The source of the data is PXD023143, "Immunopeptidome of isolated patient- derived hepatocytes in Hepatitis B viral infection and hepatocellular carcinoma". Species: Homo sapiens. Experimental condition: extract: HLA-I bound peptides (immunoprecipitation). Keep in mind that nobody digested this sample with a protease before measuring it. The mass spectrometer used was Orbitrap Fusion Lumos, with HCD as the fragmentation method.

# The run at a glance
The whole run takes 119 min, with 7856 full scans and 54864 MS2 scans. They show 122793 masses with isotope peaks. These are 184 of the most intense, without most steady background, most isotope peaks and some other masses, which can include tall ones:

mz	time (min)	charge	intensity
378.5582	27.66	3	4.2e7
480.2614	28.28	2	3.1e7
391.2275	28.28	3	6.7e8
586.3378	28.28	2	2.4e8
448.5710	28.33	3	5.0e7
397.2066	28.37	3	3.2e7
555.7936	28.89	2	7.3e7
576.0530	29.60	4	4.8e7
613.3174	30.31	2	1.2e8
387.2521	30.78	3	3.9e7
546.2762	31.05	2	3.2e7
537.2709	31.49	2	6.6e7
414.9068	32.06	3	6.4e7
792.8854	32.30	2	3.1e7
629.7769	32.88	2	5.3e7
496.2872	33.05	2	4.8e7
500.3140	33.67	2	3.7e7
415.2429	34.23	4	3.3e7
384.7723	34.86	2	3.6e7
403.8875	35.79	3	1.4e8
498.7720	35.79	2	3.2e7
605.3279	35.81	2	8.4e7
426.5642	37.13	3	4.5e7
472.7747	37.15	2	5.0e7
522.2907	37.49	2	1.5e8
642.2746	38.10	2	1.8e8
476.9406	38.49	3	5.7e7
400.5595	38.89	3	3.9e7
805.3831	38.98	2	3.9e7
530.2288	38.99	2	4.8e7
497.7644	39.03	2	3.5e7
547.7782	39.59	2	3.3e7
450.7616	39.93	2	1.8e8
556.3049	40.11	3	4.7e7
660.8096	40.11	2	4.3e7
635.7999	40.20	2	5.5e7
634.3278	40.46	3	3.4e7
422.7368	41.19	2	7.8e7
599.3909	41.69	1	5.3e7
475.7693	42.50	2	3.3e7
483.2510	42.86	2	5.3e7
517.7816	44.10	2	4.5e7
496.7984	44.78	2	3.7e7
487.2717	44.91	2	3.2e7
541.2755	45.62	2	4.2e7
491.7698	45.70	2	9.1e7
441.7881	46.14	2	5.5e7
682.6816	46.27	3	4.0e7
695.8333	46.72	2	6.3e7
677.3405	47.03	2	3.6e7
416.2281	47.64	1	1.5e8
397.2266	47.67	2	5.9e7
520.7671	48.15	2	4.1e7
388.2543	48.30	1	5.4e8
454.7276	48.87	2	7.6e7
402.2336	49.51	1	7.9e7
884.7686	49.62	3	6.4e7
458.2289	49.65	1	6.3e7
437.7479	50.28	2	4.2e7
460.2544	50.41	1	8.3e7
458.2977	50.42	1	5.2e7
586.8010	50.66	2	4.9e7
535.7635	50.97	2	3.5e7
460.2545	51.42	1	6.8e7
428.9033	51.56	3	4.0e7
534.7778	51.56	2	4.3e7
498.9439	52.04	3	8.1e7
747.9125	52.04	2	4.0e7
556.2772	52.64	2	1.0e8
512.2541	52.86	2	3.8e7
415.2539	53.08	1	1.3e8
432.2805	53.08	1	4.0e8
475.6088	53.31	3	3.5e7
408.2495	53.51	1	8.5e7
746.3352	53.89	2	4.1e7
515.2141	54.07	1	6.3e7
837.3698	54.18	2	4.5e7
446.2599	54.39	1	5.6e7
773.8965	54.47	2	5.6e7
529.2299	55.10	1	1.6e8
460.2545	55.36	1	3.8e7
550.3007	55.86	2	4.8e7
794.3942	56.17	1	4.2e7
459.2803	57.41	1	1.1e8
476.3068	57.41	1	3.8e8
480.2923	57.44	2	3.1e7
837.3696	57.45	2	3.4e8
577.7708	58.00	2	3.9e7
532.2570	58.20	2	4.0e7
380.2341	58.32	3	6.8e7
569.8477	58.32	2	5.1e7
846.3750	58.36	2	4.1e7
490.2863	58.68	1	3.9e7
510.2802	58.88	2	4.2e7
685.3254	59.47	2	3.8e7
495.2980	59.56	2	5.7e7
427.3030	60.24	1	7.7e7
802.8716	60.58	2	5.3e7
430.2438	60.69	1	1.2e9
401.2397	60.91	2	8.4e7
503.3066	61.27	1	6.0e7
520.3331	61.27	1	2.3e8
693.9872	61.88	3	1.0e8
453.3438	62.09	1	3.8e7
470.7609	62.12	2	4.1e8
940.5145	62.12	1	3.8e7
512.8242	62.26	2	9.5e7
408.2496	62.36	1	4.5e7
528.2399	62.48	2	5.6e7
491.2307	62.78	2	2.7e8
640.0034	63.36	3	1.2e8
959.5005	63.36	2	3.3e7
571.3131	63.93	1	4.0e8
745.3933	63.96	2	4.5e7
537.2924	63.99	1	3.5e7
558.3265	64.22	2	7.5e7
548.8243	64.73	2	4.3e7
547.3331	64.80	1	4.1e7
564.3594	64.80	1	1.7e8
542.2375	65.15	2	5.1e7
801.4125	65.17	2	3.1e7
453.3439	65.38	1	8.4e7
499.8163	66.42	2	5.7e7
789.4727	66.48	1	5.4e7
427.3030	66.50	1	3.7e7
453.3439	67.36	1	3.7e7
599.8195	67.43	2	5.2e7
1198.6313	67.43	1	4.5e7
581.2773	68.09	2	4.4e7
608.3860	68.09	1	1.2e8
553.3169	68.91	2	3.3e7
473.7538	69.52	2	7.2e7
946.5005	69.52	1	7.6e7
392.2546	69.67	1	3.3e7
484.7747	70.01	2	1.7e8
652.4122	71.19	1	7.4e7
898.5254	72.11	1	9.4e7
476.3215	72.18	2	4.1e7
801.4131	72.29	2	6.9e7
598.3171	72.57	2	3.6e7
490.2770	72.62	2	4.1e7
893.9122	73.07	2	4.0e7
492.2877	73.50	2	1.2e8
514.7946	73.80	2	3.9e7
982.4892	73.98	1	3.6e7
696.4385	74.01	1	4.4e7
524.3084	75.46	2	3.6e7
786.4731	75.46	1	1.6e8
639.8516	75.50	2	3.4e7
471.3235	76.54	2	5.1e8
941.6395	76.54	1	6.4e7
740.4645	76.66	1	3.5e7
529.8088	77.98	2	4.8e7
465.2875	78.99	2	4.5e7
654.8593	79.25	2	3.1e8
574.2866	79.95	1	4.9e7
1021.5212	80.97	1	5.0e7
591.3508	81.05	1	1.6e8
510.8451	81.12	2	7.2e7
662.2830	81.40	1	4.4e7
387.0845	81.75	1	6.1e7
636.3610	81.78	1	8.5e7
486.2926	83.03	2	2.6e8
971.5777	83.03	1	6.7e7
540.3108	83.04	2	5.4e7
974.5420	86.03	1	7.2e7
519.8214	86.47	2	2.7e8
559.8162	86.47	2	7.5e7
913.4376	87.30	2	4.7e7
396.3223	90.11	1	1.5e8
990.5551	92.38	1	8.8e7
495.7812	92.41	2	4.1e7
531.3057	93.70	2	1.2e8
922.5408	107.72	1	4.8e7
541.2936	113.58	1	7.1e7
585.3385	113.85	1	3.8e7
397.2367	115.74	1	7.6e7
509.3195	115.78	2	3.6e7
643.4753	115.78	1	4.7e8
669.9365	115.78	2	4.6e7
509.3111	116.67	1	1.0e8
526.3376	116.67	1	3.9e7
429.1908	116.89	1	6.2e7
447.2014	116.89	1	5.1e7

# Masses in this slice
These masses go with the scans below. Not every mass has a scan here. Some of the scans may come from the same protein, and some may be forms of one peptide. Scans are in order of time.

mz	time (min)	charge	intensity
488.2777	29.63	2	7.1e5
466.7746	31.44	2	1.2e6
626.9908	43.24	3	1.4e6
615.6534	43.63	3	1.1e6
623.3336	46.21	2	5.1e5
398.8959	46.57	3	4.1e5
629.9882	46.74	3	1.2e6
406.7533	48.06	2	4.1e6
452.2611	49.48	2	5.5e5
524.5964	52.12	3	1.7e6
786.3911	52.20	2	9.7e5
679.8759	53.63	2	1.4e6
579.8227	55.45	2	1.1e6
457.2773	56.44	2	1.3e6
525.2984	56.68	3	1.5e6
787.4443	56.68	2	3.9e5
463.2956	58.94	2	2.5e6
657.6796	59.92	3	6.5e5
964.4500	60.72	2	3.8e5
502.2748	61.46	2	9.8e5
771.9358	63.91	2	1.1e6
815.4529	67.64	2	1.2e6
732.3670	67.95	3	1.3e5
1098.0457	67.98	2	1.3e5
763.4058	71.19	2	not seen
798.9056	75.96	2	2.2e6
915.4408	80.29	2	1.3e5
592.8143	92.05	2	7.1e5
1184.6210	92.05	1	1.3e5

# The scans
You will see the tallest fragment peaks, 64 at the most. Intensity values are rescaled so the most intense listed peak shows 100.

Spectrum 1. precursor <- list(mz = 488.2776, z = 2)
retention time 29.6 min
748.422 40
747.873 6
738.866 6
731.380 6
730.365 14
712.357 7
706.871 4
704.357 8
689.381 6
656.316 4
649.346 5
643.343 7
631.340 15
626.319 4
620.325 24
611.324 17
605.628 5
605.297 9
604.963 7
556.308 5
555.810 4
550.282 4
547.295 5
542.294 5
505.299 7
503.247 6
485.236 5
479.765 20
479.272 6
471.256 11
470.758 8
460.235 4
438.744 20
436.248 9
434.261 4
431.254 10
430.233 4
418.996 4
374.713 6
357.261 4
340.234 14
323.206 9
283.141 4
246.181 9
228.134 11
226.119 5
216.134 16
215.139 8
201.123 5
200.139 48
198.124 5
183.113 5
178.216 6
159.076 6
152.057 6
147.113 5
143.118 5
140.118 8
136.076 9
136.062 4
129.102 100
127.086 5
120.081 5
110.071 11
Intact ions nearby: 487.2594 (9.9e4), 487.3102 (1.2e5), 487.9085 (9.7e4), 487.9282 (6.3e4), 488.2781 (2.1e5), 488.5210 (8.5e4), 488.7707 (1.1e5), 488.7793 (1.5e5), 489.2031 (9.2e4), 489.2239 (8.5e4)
Peak assignments: a2 200.139, y7 748.422, y6 620.325, precursor-NH3²⁺ 479.765, b7 730.365, b2 228.134, b4 471.256, y8²⁺ 431.254, y2 246.181, b6 643.343, b7-H2O 712.357, y5 505.299, precursor-H2O²⁺ 479.272, y7²⁺ 374.713, b5 542.294, b6-NH3 626.319, y4 434.261
Assignment: NLKDATSKV
Estimated probability: 99%

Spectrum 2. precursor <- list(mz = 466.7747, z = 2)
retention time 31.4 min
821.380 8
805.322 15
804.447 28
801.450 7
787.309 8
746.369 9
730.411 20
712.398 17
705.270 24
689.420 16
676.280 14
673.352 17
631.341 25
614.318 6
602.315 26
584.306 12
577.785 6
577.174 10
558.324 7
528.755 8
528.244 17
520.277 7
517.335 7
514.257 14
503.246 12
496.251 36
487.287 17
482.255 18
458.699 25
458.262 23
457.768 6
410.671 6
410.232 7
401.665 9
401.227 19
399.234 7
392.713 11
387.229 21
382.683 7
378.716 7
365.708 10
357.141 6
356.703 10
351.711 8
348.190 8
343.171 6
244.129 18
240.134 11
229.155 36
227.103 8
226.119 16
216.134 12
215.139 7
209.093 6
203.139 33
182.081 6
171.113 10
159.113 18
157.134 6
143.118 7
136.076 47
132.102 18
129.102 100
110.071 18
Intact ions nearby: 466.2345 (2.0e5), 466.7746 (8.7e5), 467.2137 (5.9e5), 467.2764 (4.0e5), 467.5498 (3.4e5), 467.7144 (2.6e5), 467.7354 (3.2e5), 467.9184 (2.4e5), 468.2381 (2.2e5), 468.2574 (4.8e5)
Peak assignments: y2 203.139, y8 804.447, b6 631.341, precursor-NH3²⁺ 458.262, b7 730.411, b8²⁺ 401.227, y1 132.102, b2 244.129, b7-H2O 712.398, b2-H2O 226.119, y7 689.420, a2 216.134, b5 503.246, b8-NH3²⁺ 392.713, b7²⁺ 365.708, b7-H2O²⁺ 356.703, b2-NH3 227.103, y5 517.335, b8 801.450, b6-NH3 614.318, precursor-H2O²⁺ 457.768
Assignment: KDATSKVAL
Estimated probability: 99%

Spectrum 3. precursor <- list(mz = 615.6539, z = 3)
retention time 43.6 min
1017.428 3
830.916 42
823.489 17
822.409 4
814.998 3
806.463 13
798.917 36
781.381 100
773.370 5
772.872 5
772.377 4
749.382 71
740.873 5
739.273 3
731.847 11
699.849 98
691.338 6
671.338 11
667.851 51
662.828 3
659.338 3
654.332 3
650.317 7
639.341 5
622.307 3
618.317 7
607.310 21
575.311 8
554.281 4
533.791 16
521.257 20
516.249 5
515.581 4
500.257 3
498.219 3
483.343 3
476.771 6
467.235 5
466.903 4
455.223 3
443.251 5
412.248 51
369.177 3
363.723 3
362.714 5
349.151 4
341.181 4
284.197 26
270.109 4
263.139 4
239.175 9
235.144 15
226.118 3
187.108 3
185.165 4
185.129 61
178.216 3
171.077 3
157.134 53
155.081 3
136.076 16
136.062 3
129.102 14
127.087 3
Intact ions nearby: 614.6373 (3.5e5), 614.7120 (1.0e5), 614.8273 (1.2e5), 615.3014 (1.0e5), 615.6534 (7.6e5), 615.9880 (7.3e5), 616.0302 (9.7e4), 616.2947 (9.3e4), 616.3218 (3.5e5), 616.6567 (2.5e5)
Peak assignments: y14²⁺ 781.381, y13²⁺ 699.849, y14-CH4SO²⁺ 749.382, b2 185.129, a2 157.134, y8²⁺ 412.248, y13-CH4SO²⁺ 667.851, y15²⁺ 830.916, y15-CH4SO²⁺ 798.917, b3 284.197, y11²⁺ 607.310, y14³⁺ 521.257, y8 823.489, imm. Y 136.076, y10²⁺ 533.791, internal VY-CO 235.144, y8-NH3 806.463, y12²⁺ 671.338, y11-CH4SO²⁺ 575.311, y13-NH3²⁺ 691.338, y9²⁺ 476.771, y12-CH4SO²⁺ 639.341, y14-NH3²⁺+i 773.370, y14-NH3²⁺ 772.872, y14-H2O²⁺ 772.377, y15³⁺ 554.281, internal VY 263.139, internal YGQ 349.151, y15-NH3²⁺ 822.409, y7²⁺ 363.723, internal PG 155.081, y12-NH3²⁺ 662.828, internal PG-CO 127.087, internal PGA 226.118
Assignment: ALVYGQM[Oxidation]NEPPGARARV
Estimated probability: 99%

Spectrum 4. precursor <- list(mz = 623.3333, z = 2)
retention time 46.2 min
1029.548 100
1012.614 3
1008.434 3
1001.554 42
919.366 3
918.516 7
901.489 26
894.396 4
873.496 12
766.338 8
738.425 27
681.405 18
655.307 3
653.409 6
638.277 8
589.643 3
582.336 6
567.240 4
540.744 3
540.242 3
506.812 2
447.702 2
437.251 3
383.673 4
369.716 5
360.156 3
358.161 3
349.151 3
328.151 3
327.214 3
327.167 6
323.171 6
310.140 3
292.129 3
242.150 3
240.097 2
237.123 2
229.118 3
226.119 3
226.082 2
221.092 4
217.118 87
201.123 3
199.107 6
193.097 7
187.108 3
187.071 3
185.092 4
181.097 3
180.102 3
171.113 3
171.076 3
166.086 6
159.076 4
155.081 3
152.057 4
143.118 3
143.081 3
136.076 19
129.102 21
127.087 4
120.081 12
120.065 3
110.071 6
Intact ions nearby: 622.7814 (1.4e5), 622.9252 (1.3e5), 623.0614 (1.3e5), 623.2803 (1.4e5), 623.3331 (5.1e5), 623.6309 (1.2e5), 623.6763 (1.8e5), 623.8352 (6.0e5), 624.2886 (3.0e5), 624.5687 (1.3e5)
Peak assignments: b10 1029.548, y2 217.118, a10 1001.554, b8 738.425, b9 901.489, imm. Y 136.076, b7 681.405, a9 873.496, internal GY-CO 193.097, a7 653.409, b6 582.336, y3-H2O 327.167, y2-H2O 199.107, b8²⁺ 369.716, internal SA 159.076, internal GY 221.092, internal PS 185.092, y1 120.065, internal QP 226.119, internal YQ 292.129, internal AV 171.113, y3-NH3 328.151, b3 327.214, internal GYQ 349.151, internal AV-CO 143.118
Assignment: GRIPSAVGYQPT
Estimated probability: 98%

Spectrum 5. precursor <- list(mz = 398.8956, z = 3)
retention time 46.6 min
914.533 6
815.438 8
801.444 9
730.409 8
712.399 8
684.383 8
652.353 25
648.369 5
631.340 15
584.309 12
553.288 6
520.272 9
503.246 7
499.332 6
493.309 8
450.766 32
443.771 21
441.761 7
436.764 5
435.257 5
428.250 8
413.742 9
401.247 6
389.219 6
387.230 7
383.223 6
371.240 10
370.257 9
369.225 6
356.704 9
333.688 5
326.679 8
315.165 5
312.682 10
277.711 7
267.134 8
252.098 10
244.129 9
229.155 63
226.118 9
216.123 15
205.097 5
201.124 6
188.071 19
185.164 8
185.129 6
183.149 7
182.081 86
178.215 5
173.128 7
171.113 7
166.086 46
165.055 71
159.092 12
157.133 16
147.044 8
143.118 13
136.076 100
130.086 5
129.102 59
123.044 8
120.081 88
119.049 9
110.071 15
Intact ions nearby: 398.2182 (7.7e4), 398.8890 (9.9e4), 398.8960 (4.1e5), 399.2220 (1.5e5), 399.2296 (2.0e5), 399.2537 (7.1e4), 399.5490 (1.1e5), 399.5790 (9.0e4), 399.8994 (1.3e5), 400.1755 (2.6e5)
Relative to scan 2, this peptide measures about 262.13 Da heavier. Shared peaks include that scan's b2, b5, b6, b7 and b8.
Peak assignments: imm. Y 136.076, y1 182.081, b6 631.340, b2-H2O 226.118, b2 244.129, b8 801.444, b7-H2O²⁺ 356.704, b7 730.409, b7-H2O 712.399, b5 503.246, b9 914.533, b3 315.165
Assignment: KDATSKVALVY
Estimated probability: 99%

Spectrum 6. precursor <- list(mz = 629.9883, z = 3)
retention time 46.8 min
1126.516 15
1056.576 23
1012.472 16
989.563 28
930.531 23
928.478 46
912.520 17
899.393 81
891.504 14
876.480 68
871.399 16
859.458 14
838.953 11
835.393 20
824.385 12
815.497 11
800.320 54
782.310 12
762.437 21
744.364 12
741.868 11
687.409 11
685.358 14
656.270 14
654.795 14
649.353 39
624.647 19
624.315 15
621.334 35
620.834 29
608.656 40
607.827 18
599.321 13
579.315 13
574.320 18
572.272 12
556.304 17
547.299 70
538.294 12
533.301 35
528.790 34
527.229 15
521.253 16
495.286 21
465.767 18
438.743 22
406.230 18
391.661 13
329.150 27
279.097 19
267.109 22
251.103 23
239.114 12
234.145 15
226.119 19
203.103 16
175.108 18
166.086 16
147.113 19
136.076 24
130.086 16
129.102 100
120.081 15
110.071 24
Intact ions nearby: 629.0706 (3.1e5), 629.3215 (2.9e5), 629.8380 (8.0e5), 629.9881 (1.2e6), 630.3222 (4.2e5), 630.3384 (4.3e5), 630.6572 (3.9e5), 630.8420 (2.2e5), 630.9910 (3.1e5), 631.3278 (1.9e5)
Peak assignments: y1-H2O 129.102, b8 899.393, y8 876.480, b7 800.320, precursor-CH4SO³⁺ 608.656, y6 649.353, y9 989.563, imm. H 110.071, b2 267.109, y8²⁺ 438.743, y9²⁺ 495.286, y7 762.437, b8-CH4SO 835.393, precursor-NH3³⁺+i 624.647, y1 147.113, y4 406.230, b9 1012.472, y5 521.253, y1-NH3 130.086, a8 871.399, y2 234.145, b10 1126.516, b4 527.229, precursor-NH3³⁺ 624.315, b5 656.270, y8-NH3 859.458, b7-H2O²⁺ 391.661, a2 239.114, b7-H2O 782.310, b13²⁺ 741.868
Assignment: HEM[Oxidation]IESGVINLKDATSK
Estimated probability: 99%

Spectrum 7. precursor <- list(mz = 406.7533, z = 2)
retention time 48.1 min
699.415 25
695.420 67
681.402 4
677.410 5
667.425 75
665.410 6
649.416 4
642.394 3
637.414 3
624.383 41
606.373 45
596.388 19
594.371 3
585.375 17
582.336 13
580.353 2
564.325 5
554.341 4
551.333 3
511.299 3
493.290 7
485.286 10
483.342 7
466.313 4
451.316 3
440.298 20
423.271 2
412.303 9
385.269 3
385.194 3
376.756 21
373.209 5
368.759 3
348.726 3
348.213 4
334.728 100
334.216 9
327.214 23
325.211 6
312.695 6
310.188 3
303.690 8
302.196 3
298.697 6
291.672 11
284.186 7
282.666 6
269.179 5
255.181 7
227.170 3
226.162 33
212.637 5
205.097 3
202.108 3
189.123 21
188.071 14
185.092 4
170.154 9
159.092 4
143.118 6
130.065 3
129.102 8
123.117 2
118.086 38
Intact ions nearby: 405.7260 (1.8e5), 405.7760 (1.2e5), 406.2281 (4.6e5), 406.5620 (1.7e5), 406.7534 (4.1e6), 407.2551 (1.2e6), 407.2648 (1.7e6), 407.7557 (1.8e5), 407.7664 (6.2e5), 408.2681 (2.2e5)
Peak assignments: a7 667.425, b7 695.420, b6-H2O 606.373, b6 624.383, y1 118.086, y7 699.415, b3 327.214, y2 189.123, b4 440.298, a6 596.388, a4 412.303, b6-H2O²⁺ 303.690, b6²⁺ 312.695, a2 143.118, b7-H2O 677.410, y4 373.209, b5²⁺ 269.179, b7²⁺ 348.213, internal PS 185.092, y7-H2O 681.402, b3-NH3 310.188, y6 642.394, b4-NH3 423.271
Assignment: LGRIPSAV
Estimated probability: 99%

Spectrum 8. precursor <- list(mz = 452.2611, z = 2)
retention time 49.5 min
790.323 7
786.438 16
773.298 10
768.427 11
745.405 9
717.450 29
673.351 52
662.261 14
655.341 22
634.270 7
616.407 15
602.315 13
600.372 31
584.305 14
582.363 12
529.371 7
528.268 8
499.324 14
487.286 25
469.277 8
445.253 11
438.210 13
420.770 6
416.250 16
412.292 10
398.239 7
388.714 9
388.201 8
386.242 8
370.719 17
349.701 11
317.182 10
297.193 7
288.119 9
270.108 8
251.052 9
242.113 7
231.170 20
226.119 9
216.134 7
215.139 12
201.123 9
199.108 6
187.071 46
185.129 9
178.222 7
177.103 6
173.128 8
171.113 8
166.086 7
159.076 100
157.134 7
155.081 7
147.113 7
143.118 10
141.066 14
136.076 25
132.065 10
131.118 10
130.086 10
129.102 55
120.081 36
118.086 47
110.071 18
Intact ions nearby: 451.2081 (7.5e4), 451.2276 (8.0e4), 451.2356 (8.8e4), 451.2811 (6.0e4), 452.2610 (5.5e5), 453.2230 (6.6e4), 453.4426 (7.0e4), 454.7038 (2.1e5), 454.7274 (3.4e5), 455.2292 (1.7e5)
Peak assignments: a2 159.076, b7 673.351, y1 118.086, b2 187.071, y7 717.450, b7-H2O 655.341, y2 231.170, b8 786.438, internal TSKV 416.250, y6 616.407, b6-H2O 584.305, b6 602.315, b8-H2O 768.427, internal TSK 317.182, internal KVAL 412.292, internal VA-CO 143.118, b3 288.119, internal AL 185.129, internal SKVA 386.242, internal VA 171.113, b3-H2O 270.108, internal SK 216.134, y5 529.371, internal AL-CO 157.134
Assignment: DATSKVALV
Estimated probability: 99%

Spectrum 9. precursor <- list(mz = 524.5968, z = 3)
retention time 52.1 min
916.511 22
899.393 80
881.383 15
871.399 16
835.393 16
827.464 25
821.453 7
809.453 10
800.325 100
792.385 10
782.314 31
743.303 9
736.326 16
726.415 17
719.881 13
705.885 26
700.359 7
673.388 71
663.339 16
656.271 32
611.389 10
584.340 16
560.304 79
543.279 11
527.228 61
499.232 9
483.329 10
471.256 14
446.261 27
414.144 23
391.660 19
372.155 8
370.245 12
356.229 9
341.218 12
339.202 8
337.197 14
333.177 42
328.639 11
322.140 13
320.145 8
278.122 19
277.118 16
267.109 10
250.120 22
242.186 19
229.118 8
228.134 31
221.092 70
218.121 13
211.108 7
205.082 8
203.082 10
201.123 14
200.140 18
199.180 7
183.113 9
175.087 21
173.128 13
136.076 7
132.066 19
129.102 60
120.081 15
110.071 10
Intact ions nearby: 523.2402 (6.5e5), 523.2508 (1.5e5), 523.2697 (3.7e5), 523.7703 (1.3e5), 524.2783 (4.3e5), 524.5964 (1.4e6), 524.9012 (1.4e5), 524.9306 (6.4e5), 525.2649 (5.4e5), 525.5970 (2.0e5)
Compared with scan 6, the neutral mass is about 316.17 Da lighter. Shared peaks include scan 6's b2, b4, b5, b7 and b8. Shifted by that mass: that scan's y5 to 205.082 (y2 here), y6 to 333.177 (y3 here), y7 to 446.261 (y4 here), y8 to 560.304 (y5 here), y9 to 673.388 (y6 here).
Peak assignments: b7 800.325, b8 899.393, y5 560.304, y6 673.388, b4 527.228, y3 333.177, b5 656.271, b7-H2O 782.314, internal IN 228.134, y4 446.261, b3 414.144, y9 916.511, b7-H2O²⁺ 391.660, internal LK 242.186, internal IN-CO 200.140, b7-CH4SO 736.326, b8-CH4SO 835.393, a8 871.399, b8-H2O 881.383, internal NLKD 471.256, y6²⁺ 337.197, internal INL 341.218, y5-NH3 543.279, b5²⁺ 328.639, imm. H 110.071, b2 267.109, b6 743.303, a4 499.232, internal NLK 356.229, y2 205.082, b6²⁺ 372.155
Assignment: HEM[Oxidation]IESGVINLKDA
Estimated probability: 99%

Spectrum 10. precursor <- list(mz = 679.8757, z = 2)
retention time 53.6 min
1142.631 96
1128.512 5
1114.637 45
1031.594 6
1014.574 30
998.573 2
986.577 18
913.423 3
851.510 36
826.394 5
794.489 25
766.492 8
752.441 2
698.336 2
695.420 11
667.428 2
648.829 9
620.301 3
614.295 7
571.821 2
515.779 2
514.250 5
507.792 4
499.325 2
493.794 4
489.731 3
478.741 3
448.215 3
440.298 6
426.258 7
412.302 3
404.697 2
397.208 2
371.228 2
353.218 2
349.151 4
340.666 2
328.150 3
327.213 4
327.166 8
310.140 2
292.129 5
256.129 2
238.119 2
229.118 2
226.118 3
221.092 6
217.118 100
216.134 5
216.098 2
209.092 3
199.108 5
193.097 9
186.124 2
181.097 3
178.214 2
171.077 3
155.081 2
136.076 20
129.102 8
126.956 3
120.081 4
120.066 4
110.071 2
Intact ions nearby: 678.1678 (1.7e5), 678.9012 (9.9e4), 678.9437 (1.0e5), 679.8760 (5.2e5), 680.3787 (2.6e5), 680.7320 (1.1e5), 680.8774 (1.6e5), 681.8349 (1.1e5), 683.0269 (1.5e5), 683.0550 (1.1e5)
Compared with scan 4, this peptide measures about 113.08 Da heavier. Recurring here: that scan's y1 and y2. Shifted by that mass, divided by the ion's charge: that scan's b3 to 440.298 (b4 here), b6 to 695.420 (b7 here), b7 to 794.489 (b8 here), b8 to 851.510 (b9 here), b8²⁺ to 426.258 (b9²⁺ here).
Peak assignments: y2 217.118, b11 1142.631, a11 1114.637, b9 851.510, b10 1014.574, b8 794.489, imm. Y 136.076, a10 986.577, b7 695.420, internal GY-CO 193.097, a8 766.492, y3-H2O 327.166, b9²⁺ 426.258, b4 440.298, internal GY 221.092, y2-H2O 199.108, internal YQ 292.129, b3 327.213, y1 120.066, internal GYQ 349.151, b10²⁺ 507.792, internal QP 226.118, y3-NH3 328.150, a4 412.302, internal PSA-H2O 238.119, b11²⁺ 571.821, a7 667.428, internal PSA 256.129
Assignment: LGRIPSAVGYQPT
Estimated probability: 99%

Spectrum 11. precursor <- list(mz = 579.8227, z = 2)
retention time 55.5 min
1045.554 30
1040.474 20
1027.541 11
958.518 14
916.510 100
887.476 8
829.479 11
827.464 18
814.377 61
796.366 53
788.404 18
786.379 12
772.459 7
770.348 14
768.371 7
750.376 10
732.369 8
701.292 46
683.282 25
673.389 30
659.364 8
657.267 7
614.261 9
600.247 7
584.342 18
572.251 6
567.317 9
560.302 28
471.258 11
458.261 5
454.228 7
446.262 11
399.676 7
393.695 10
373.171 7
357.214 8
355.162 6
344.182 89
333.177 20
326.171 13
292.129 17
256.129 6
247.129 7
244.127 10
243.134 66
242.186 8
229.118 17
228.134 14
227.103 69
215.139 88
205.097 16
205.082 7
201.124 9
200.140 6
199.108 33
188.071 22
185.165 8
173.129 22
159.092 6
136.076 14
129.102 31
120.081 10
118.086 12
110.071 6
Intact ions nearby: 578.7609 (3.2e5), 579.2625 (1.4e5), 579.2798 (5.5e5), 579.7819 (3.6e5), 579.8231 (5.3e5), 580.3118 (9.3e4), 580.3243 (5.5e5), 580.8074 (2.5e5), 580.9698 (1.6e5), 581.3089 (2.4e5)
Against scan 9, this peptide measures about 413.14 Da lighter. The peaks in common include scan 9's y2, y3, y4, y5, y6 and y9. Shifted by that mass: that scan's b5 to 243.134 (b2 here).
Peak assignments: y9 916.510, a2 215.139, b2 243.134, y10 1045.554, y6 673.389, y5 560.302, y3 333.177, internal NLKD 471.258, y10-H2O 1027.541, y4 446.262, y8 829.479, internal SGV 244.127, internal LKD 357.214, internal ESGV 373.171, y7 772.459, y2 205.082
Assignment: IESGVINLKDA
Estimated probability: 99%
Probable co-eluting peptide: SLM[Oxidation]DHTIPEV, 2+, precursor 579.28. Ions: y1 118.086, b2 201.124, y2 247.129, y3 344.182, b5 600.247, b6 701.292, b7 814.377, b9 1040.474

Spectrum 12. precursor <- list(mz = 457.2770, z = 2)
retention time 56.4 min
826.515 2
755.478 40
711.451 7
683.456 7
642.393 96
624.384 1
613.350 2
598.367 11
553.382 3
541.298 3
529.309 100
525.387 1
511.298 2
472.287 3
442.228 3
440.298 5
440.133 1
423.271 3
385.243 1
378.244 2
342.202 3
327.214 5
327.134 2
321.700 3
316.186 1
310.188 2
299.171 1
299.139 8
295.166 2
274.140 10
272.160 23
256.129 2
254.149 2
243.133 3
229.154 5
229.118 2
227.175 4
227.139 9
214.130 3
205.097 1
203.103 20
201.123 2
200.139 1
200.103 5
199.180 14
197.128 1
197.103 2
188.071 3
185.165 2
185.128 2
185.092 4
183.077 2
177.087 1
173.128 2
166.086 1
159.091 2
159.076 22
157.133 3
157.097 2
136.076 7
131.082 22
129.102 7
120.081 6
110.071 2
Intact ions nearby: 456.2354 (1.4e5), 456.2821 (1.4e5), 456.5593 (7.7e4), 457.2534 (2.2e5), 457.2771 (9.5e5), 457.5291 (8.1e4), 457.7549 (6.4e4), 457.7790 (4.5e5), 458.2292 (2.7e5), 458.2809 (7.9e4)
Peak assignments: y5 529.309, y6 642.393, y7 755.478, b3 272.160, b2 159.076, a2 131.082, y2 203.103, internal LL-CO 199.180, b6 598.367, a7 683.456, b7 711.451, internal LGR 327.214, internal LLGR 440.298, internal LL 227.175, y2-H2O 185.092, internal AL-CO 157.133, y4 472.287, internal GR 214.130, y6²⁺ 321.700, y7²⁺ 378.244, y5-H2O 511.298, b3-H2O 254.149, y8 826.515, internal AL 185.128, y3 316.186, b4 385.243, y6-H2O 624.384
Assignment: SALLGRIPS
Estimated probability: 99%

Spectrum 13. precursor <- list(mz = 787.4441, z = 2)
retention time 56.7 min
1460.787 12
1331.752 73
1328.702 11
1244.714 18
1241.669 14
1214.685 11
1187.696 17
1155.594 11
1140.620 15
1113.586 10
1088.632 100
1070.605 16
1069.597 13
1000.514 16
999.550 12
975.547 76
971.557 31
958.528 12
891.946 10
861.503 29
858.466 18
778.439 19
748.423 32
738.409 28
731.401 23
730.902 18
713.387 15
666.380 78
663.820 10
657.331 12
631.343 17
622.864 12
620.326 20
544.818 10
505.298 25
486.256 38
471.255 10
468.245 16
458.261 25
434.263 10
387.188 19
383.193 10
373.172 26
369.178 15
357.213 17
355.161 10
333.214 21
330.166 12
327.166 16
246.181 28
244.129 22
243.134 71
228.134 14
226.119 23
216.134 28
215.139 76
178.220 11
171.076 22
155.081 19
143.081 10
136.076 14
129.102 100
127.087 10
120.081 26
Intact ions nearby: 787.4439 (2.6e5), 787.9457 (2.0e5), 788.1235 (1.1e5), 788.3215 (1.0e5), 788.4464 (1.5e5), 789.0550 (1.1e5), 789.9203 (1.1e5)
Compared with scan 11, the neutral mass is about 415.24 Da heavier. The peaks in common include that scan's b2. Shifted by that mass: that scan's y2 to 620.326 (y6 here), y3 to 748.423 (y7 here), y4 to 861.503 (y8 here), y5 to 975.547 (y9 here), y6 to 1088.632 (y10 here).
Peak assignments: y10 1088.632, y13²⁺ 666.380, a2 215.139, y9 975.547, y13 1331.752, b2 243.134, b5 486.256, y7 748.423, y8 861.503, y2 246.181, internal SK 216.134, internal ESGV 373.172, a5 458.261, y5 505.298, y14²⁺+i 731.401, internal KD 244.129, y3 333.214, y6 620.326, precursor-H2O²⁺ 778.439, b4 387.188, y12 1244.714, y14²⁺ 730.902, internal LKD 357.213, y11 1187.696, b10+i 1070.605, b5-H2O 468.245, b11 1140.620, b4-H2O 369.178, b7 713.387, internal IN 228.134, b12 1241.669, b10 1069.597, y9-NH3 958.528, y12²⁺ 622.864, b3 330.166, y14 1460.787, b13 1328.702, internal NLKD 471.255, y10²⁺ 544.818, y4 434.263
Assignment: IESGVINLKDATSKV
Estimated probability: 99%

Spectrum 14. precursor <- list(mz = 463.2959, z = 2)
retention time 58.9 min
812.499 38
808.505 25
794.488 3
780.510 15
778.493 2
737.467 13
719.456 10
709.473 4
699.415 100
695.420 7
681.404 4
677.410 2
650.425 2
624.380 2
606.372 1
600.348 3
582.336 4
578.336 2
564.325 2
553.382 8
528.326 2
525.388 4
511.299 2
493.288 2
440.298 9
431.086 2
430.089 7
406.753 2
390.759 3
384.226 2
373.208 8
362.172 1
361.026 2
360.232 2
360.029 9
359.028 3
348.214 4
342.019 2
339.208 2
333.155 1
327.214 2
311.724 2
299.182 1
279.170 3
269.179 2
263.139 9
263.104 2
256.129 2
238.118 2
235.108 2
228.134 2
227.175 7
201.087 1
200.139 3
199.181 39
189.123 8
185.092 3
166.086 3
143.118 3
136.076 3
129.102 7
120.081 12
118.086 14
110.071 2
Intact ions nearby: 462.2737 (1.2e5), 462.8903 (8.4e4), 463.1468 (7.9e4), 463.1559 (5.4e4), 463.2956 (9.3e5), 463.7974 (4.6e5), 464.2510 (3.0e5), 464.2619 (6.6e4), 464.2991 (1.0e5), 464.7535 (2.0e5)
Relative to scan 7, the neutral mass is about 113.09 Da heavier. Shared peaks include scan 7's y1, y2, y4 and y7. Moved by the same mass: scan 7's b3 to 440.298 (b4 here), b4 to 553.382 (b5 here), b6 to 737.467 (b7 here), b7 to 808.505 (b8 here).
Peak assignments: y7 699.415, a2 199.181, y8 812.499, b8 808.505, a8 780.510, y1 118.086, b7 737.467, b7-H2O 719.456, b4 440.298, y2 189.123, y4 373.208, b5 553.382, b2 227.175, y7-H2O 681.404, a5 525.388, a7 709.473, internal PS 185.092, y8-H2O 794.488, y6-H2O 624.380, internal PSA-H2O 238.118, b7-H2O²⁺ 360.232, internal LGR 327.214, y8²⁺ 406.753, internal PSA 256.129
Assignment: LLGRIPSAV
Estimated probability: 99%

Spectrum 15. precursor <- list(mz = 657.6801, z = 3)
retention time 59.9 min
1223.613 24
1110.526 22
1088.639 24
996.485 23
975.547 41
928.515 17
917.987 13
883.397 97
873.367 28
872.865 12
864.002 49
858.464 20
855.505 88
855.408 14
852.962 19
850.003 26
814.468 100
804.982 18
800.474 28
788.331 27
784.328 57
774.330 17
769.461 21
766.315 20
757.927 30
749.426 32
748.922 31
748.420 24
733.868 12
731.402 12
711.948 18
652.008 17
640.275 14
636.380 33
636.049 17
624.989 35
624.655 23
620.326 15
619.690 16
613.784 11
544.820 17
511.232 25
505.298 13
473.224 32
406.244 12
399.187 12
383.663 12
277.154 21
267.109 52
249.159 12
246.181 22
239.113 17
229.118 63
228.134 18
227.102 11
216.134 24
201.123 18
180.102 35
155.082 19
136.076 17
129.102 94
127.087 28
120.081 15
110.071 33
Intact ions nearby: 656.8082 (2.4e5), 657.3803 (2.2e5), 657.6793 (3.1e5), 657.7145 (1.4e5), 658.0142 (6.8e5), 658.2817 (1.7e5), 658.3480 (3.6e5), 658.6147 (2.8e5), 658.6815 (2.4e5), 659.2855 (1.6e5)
Compared with scan 13, this peptide measures about 397.14 Da heavier. The peaks in common include scan 13's y2, y5, y6, y7, y9, y10 and y10²⁺. Moved by the same mass: scan 13's b2 to 640.275 (b5 here), b4 to 784.328 (b7 here), b5 to 883.397 (b8 here), b7 to 1110.526 (b10 here).
Peak assignments: b8 883.397, b7 784.328, b2 267.109, y9 975.547, imm. H 110.071, b4 511.232, y10 1088.639, b11 1223.613, y7 748.420, b9 996.485, b10 1110.526, y2 246.181, b7-H2O 766.315, y16²⁺ 852.962, precursor-NH3³⁺ 652.008, a2 239.113, y10²⁺ 544.820, y6 620.326, a8 855.408, b5 640.275, y5 505.298, b7-H2O²⁺ 383.663, b13²⁺ 733.868
Assignment: HEMIESGVINLKDATSKV
Estimated probability: 99%

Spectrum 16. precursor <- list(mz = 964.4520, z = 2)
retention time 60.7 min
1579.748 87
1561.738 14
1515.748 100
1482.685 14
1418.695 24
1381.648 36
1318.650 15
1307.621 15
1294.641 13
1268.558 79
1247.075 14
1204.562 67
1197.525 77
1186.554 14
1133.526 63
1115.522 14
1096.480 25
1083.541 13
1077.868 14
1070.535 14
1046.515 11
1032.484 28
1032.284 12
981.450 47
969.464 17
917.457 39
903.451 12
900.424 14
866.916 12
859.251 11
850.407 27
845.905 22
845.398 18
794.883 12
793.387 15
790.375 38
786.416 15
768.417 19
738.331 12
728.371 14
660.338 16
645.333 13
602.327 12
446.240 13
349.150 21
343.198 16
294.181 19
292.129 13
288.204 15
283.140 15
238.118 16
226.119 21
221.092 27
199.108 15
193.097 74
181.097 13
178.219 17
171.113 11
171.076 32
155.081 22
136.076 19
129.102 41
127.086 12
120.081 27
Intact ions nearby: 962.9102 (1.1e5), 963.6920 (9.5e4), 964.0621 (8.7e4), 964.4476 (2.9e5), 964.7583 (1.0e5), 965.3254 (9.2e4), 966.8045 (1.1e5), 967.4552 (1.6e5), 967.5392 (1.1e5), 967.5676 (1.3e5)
Peak assignments: y14-CH4SO 1515.748, y14 1579.748, y11 1268.558, y10 1197.525, a2 193.097, y11-CH4SO 1204.562, y10-CH4SO 1133.526, y8 981.450, y8-CH4SO 917.457, y14²⁺ 790.375, y12 1381.648, y9-CH4SO 1032.484, b2 221.092, y7 850.407, y9 1096.480, y13-CH4SO 1418.695, y15-NH3²⁺ 845.905, b3 349.150, internal QP 226.119, imm. Y 136.076, y15-H2O²⁺ 845.398, b6 660.338, y2 288.204, y7-CH4SO 786.416, internal PT 199.108, y6 793.387, y13 1482.685, y14-H2O 1561.738, internal PT-H2O 181.097, internal YQ 292.129, internal PT-CO 171.113
Assignment: GYQPTLATDMGTM[Oxidation]QERI
Estimated probability: 99%

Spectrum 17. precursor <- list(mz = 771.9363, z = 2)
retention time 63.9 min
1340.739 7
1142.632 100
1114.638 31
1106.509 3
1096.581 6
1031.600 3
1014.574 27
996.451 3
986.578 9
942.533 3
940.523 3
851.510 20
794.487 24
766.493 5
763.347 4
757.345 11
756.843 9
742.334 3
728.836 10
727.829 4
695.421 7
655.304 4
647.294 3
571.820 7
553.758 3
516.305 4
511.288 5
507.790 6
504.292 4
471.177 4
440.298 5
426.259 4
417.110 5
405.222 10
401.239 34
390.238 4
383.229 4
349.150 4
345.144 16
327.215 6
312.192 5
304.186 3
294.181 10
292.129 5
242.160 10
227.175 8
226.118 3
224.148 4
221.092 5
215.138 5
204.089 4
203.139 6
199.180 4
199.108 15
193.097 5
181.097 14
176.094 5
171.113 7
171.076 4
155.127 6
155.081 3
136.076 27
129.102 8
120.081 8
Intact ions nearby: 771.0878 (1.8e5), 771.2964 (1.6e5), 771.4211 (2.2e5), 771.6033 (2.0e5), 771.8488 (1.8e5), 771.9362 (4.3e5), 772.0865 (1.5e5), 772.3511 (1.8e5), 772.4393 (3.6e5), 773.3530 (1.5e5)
Relative to scan 10, the neutral mass is about 184.12 Da heavier. Shared peaks include scan 10's b7, b8, b9, b9²⁺, b10, b10²⁺, b11 and b11²⁺. Moved by the same mass: scan 10's y1 to 304.186 (y3 here), y2 to 401.239 (y4 here).
Peak assignments: b11 1142.632, y4 401.239, a11 1114.638, b10 1014.574, imm. Y 136.076, b8 794.487, b9 851.510, internal PT 199.108, internal PT-H2O 181.097, internal PTL-H2O 294.181, a10 986.578, b11²⁺ 571.820, b13 1340.739, b7 695.421, b2 171.113, b3 327.215, y2 203.139, b10²⁺ 507.790, internal YQ 292.129, b4 440.298, y5-H2O 511.288, internal GY-CO 193.097, a8 766.493, internal TL 215.138, internal GY 221.092, internal PTL 312.192, internal GYQ 349.150, b9²⁺ 426.259, y4-H2O 383.229, internal QP 226.118, y3 304.186
Assignment: LGRIPSAVGYQPTLA
Estimated probability: 99%

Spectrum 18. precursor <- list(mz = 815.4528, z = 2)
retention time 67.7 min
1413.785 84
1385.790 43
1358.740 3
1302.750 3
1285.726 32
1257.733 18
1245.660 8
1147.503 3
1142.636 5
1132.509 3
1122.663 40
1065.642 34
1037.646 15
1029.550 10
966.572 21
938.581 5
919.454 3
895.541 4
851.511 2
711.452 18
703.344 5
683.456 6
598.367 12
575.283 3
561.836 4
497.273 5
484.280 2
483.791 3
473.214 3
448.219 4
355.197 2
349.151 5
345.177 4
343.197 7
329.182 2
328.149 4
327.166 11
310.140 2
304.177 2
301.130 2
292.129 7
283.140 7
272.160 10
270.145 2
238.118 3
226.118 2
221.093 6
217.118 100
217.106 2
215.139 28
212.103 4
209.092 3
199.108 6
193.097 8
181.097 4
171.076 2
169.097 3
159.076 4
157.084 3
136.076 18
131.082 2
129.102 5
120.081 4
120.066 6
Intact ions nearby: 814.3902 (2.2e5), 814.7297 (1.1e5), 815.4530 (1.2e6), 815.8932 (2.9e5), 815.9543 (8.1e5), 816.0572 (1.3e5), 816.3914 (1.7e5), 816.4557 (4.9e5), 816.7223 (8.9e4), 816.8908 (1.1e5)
Against scan 10, this peptide measures about 271.15 Da heavier. The peaks in common include that scan's y1 and y2. Moved by the same mass: that scan's b3 to 598.367 (b6 here), b4 to 711.452 (b7 here), b7 to 966.572 (b10 here), b8 to 1065.642 (b11 here), b9 to 1122.663 (b12 here).
Peak assignments: y2 217.118, b14 1413.785, a14 1385.790, b12 1122.663, b11 1065.642, b13 1285.726, b10 966.572, a13 1257.733, imm. Y 136.076, b7 711.452, a11 1037.646, b6 598.367, y3-H2O 327.166, b3 272.160, y12 1245.660, internal GY-CO 193.097, internal YQ 292.129, y2-H2O 199.108, internal GY 221.093, a7 683.456, y1 120.066, internal GYQ 349.151, a10 938.581, y3-NH3 328.149, b12²⁺ 561.836, b9 895.541, b2 159.076, y3 345.177, internal VGYQ 448.219, y9 919.454, b10²⁺ 483.791, internal PSAVGY 575.283, y13 1358.740, a2 131.082, internal PSAV 355.197, internal QP 226.118
Assignment: SALLGRIPSAVGYQPT
Estimated probability: 99%

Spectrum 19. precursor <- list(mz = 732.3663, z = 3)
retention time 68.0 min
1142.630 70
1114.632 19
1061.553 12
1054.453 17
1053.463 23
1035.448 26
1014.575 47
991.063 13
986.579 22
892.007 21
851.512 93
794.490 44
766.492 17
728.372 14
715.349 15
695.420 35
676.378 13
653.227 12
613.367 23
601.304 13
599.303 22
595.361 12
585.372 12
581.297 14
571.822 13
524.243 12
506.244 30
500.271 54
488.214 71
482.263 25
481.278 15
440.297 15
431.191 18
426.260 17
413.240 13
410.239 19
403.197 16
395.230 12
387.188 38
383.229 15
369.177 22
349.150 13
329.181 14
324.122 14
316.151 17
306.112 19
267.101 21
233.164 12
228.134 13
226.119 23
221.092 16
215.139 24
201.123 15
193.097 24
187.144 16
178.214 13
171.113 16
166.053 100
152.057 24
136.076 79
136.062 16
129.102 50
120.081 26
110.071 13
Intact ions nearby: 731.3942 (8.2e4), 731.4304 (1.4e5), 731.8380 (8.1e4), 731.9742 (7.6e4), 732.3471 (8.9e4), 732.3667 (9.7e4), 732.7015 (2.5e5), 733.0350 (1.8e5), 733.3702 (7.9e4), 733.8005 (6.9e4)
Compared with scan 17, this peptide measures about 652.22 Da heavier. Shared peaks include that scan's b4, b7, b8, b9, b9²⁺, b10, b11 and b11²⁺. Shifted by that mass: that scan's y4 to 1053.463 (y10 here).
Peak assignments: y1 166.053, b9 851.512, imm. Y 136.076, b11 1142.630, b10 1014.575, b8 794.490, b7 695.420, y10-H2O 1035.448, internal TL 215.139, internal GY-CO 193.097, internal QP 226.119, y10 1053.463, a10 986.579, internal PTLATD 599.303, y2 267.101, y3-H2O 306.112, a11 1114.632, a8 766.492, b9²⁺ 426.260, b2 171.113, internal TL-CO 187.144, internal GY 221.092, b4 440.297, internal PTLA 383.229, y3 324.122, internal AVG 228.134, b11²⁺ 571.822, internal GYQ 349.150, y6-H2O 653.227
Assignment: LGRIPSAVGYQPTLATDMGTM[Oxidation]
Estimated probability: 99%

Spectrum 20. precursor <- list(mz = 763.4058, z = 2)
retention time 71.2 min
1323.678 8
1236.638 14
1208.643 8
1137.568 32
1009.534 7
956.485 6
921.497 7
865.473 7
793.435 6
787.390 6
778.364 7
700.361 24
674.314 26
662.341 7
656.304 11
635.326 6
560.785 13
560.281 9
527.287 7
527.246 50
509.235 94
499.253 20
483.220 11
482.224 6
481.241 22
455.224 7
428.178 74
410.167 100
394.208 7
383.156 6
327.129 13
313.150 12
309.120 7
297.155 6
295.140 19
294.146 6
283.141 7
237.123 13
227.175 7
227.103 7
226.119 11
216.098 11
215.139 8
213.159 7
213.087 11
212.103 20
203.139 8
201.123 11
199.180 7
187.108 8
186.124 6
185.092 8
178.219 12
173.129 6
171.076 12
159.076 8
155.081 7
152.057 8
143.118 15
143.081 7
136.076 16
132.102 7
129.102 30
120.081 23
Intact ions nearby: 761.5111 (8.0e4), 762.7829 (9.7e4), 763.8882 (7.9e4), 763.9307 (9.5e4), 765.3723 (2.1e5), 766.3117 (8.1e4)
Peak assignments: b10 1137.568, imm. F 120.081, b11 1236.638, b10-H2O²⁺ 560.281, y2 203.139, b12 1323.678, a11 1208.643, y1 132.102, y7 662.341, b8 921.497, b6 793.435
Assignment: IFRFTQAGSEVSAL
Estimated probability: 90%

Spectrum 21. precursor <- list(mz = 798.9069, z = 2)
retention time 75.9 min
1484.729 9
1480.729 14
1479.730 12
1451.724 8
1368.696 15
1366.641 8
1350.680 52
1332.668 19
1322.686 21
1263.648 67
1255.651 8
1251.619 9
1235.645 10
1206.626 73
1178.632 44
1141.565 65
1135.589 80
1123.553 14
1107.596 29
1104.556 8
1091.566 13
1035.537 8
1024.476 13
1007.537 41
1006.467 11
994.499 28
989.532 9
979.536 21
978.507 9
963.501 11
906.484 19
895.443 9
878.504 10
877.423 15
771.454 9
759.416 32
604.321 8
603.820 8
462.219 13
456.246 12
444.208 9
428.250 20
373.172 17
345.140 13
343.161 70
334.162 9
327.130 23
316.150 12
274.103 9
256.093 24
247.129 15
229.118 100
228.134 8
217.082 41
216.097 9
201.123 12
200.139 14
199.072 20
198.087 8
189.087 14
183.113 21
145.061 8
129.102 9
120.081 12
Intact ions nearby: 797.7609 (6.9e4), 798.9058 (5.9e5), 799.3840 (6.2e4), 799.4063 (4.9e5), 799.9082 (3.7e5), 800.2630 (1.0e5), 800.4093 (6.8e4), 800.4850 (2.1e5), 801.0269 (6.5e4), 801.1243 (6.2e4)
Peak assignments: b2 229.118, b9 1135.589, b10 1206.626, b3 343.161, b11 1263.648, y10 1141.565, b12 1350.680, a10 1178.632, internal SE 217.082, b8 1007.537, b6 759.416, a9 1107.596, y9 994.499, internal GSE-H2O 256.093, a12 1322.686, a8 979.536, a4 428.250, internal SE-H2O 199.072, b7 906.484, b12-H2O 1332.668, y4-H2O 373.172, y12 1368.696, y2 247.129, internal NI-CO 200.139, y10-H2O 1123.553, b13+i 1480.729, internal SE-CO 189.087, y5 462.219, internal AGSE 345.140, imm. F 120.081, b13 1479.730, a2 201.123, b4 456.246, y3-H2O 316.150, internal AGS 216.097, y3 334.162, y5-H2O 444.208, internal GSE 274.103, b10²⁺+i 604.321, b10²⁺ 603.820, internal GS 145.061, internal AGS-H2O 198.087, internal NI 228.134, a13 1451.724
Assignment: IDNIFRFTQAGSEV
Estimated probability: 99%

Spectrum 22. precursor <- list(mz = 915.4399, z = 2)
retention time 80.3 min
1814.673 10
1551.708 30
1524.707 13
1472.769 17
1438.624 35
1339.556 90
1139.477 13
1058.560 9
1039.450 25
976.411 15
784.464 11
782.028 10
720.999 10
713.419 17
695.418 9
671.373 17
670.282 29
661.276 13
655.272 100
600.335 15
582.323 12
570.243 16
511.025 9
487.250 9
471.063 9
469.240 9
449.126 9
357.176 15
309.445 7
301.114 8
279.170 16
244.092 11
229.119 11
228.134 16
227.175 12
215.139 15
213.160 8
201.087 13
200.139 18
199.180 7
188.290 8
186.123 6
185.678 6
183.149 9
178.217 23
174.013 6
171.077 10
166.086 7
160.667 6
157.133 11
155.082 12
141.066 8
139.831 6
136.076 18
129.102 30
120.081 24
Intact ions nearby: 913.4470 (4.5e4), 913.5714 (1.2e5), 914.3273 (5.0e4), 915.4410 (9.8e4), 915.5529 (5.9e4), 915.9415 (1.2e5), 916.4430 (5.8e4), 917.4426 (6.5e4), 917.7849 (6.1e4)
Peak assignments: b11 1339.556, b12 1438.624, b13 1551.708, b11²⁺ 670.282, b8 1039.450, imm. F 120.081, imm. Y 136.076, y2 279.170, b11-H2O²⁺ 661.276, b2 201.087, internal GQD 301.114, y1 166.086
Assignment: AEYFRDQEGQDVLLF
Estimated probability: 90%

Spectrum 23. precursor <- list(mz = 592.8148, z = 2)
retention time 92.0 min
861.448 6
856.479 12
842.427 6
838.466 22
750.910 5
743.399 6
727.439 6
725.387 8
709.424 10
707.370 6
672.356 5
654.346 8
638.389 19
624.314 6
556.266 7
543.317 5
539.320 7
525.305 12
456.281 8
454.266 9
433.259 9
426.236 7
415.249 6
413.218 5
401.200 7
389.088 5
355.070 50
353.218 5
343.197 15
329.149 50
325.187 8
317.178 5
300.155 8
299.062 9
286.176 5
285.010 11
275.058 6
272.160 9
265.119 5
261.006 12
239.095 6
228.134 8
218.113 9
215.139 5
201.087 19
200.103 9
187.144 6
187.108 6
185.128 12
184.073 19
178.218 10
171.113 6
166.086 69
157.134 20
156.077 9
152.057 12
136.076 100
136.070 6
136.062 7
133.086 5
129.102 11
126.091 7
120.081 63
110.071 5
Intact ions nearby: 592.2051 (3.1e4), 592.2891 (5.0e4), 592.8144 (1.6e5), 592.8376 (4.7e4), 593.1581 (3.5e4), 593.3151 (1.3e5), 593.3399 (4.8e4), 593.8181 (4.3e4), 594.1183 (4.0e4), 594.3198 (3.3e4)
Peak assignments: imm. Y 136.076, y1 166.086, imm. F 120.081, y2 329.149, b9-H2O 838.466, a2 157.134, b7-H2O 638.389, internal AE 201.087, b4 343.197, b9 856.479, b2 185.128, b8-H2O 709.424, internal LTG 272.160, b5 456.281, b4-H2O 325.187, internal VAE 300.155, b6-H2O 539.320, internal TVAE 401.200, internal LT-CO 187.144, b8 727.439, internal GL 171.113, y7 842.427, b3 286.176, internal LT 215.139
Assignment: ALTGLTVAEYF
Estimated probability: 99%

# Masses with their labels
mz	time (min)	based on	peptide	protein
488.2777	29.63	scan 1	NLKDATSKV	ATP5F1B
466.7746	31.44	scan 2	KDATSKVAL	ATP5F1B
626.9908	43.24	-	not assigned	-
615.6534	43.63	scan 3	ALVYGQM[Oxidation]NEPPGARARV	ATP5F1B
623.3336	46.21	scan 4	GRIPSAVGYQPT	ATP5F1B
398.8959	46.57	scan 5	KDATSKVALVY	ATP5F1B
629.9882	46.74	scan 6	HEM[Oxidation]IESGVINLKDATSK	ATP5F1B
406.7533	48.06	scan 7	LGRIPSAV	ATP5F1B
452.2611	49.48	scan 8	DATSKVALV	ATP5F1B
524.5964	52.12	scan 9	HEM[Oxidation]IESGVINLKDA	ATP5F1B
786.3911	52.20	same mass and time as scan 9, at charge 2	HEM[Oxidation]IESGVINLKDA	ATP5F1B
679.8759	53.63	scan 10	LGRIPSAVGYQPT	ATP5F1B
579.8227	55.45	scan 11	IESGVINLKDA	ATP5F1B
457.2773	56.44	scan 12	SALLGRIPS	ATP5F1B
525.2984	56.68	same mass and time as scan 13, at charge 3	IESGVINLKDATSKV	ATP5F1B
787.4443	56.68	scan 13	IESGVINLKDATSKV	ATP5F1B
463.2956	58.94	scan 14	LLGRIPSAV	ATP5F1B
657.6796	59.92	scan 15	HEMIESGVINLKDATSKV	ATP5F1B
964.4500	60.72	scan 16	GYQPTLATDMGTM[Oxidation]QERI	ATP5F1B
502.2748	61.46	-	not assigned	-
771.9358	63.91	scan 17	LGRIPSAVGYQPTLA	ATP5F1B
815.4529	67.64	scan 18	SALLGRIPSAVGYQPT	ATP5F1B
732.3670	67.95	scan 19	LGRIPSAVGYQPTLATDMGTM[Oxidation]	ATP5F1B
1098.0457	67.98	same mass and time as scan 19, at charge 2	LGRIPSAVGYQPTLATDMGTM[Oxidation]	ATP5F1B
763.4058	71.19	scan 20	IFRFTQAGSEVSAL	ATP5F1B
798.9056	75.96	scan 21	IDNIFRFTQAGSEV	ATP5F1B
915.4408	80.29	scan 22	AEYFRDQEGQDVLLF	ATP5F1B
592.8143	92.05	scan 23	ALTGLTVAEYF	ATP5F1B
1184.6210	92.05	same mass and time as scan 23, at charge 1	ALTGLTVAEYF	ATP5F1B

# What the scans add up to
- Scans 1, 2, 3, 4, 5, 6, 7, 8, 9, 10, 11, 12, 13, 14, 15, 16, 17, 18, 19, 20, 21, 22 and 23: 23 peptides of ATP synthase F(1) complex subunit beta, mitochondrial (ATP5F1B, P06576). These scans cover residues 248-346 of its 529 residues.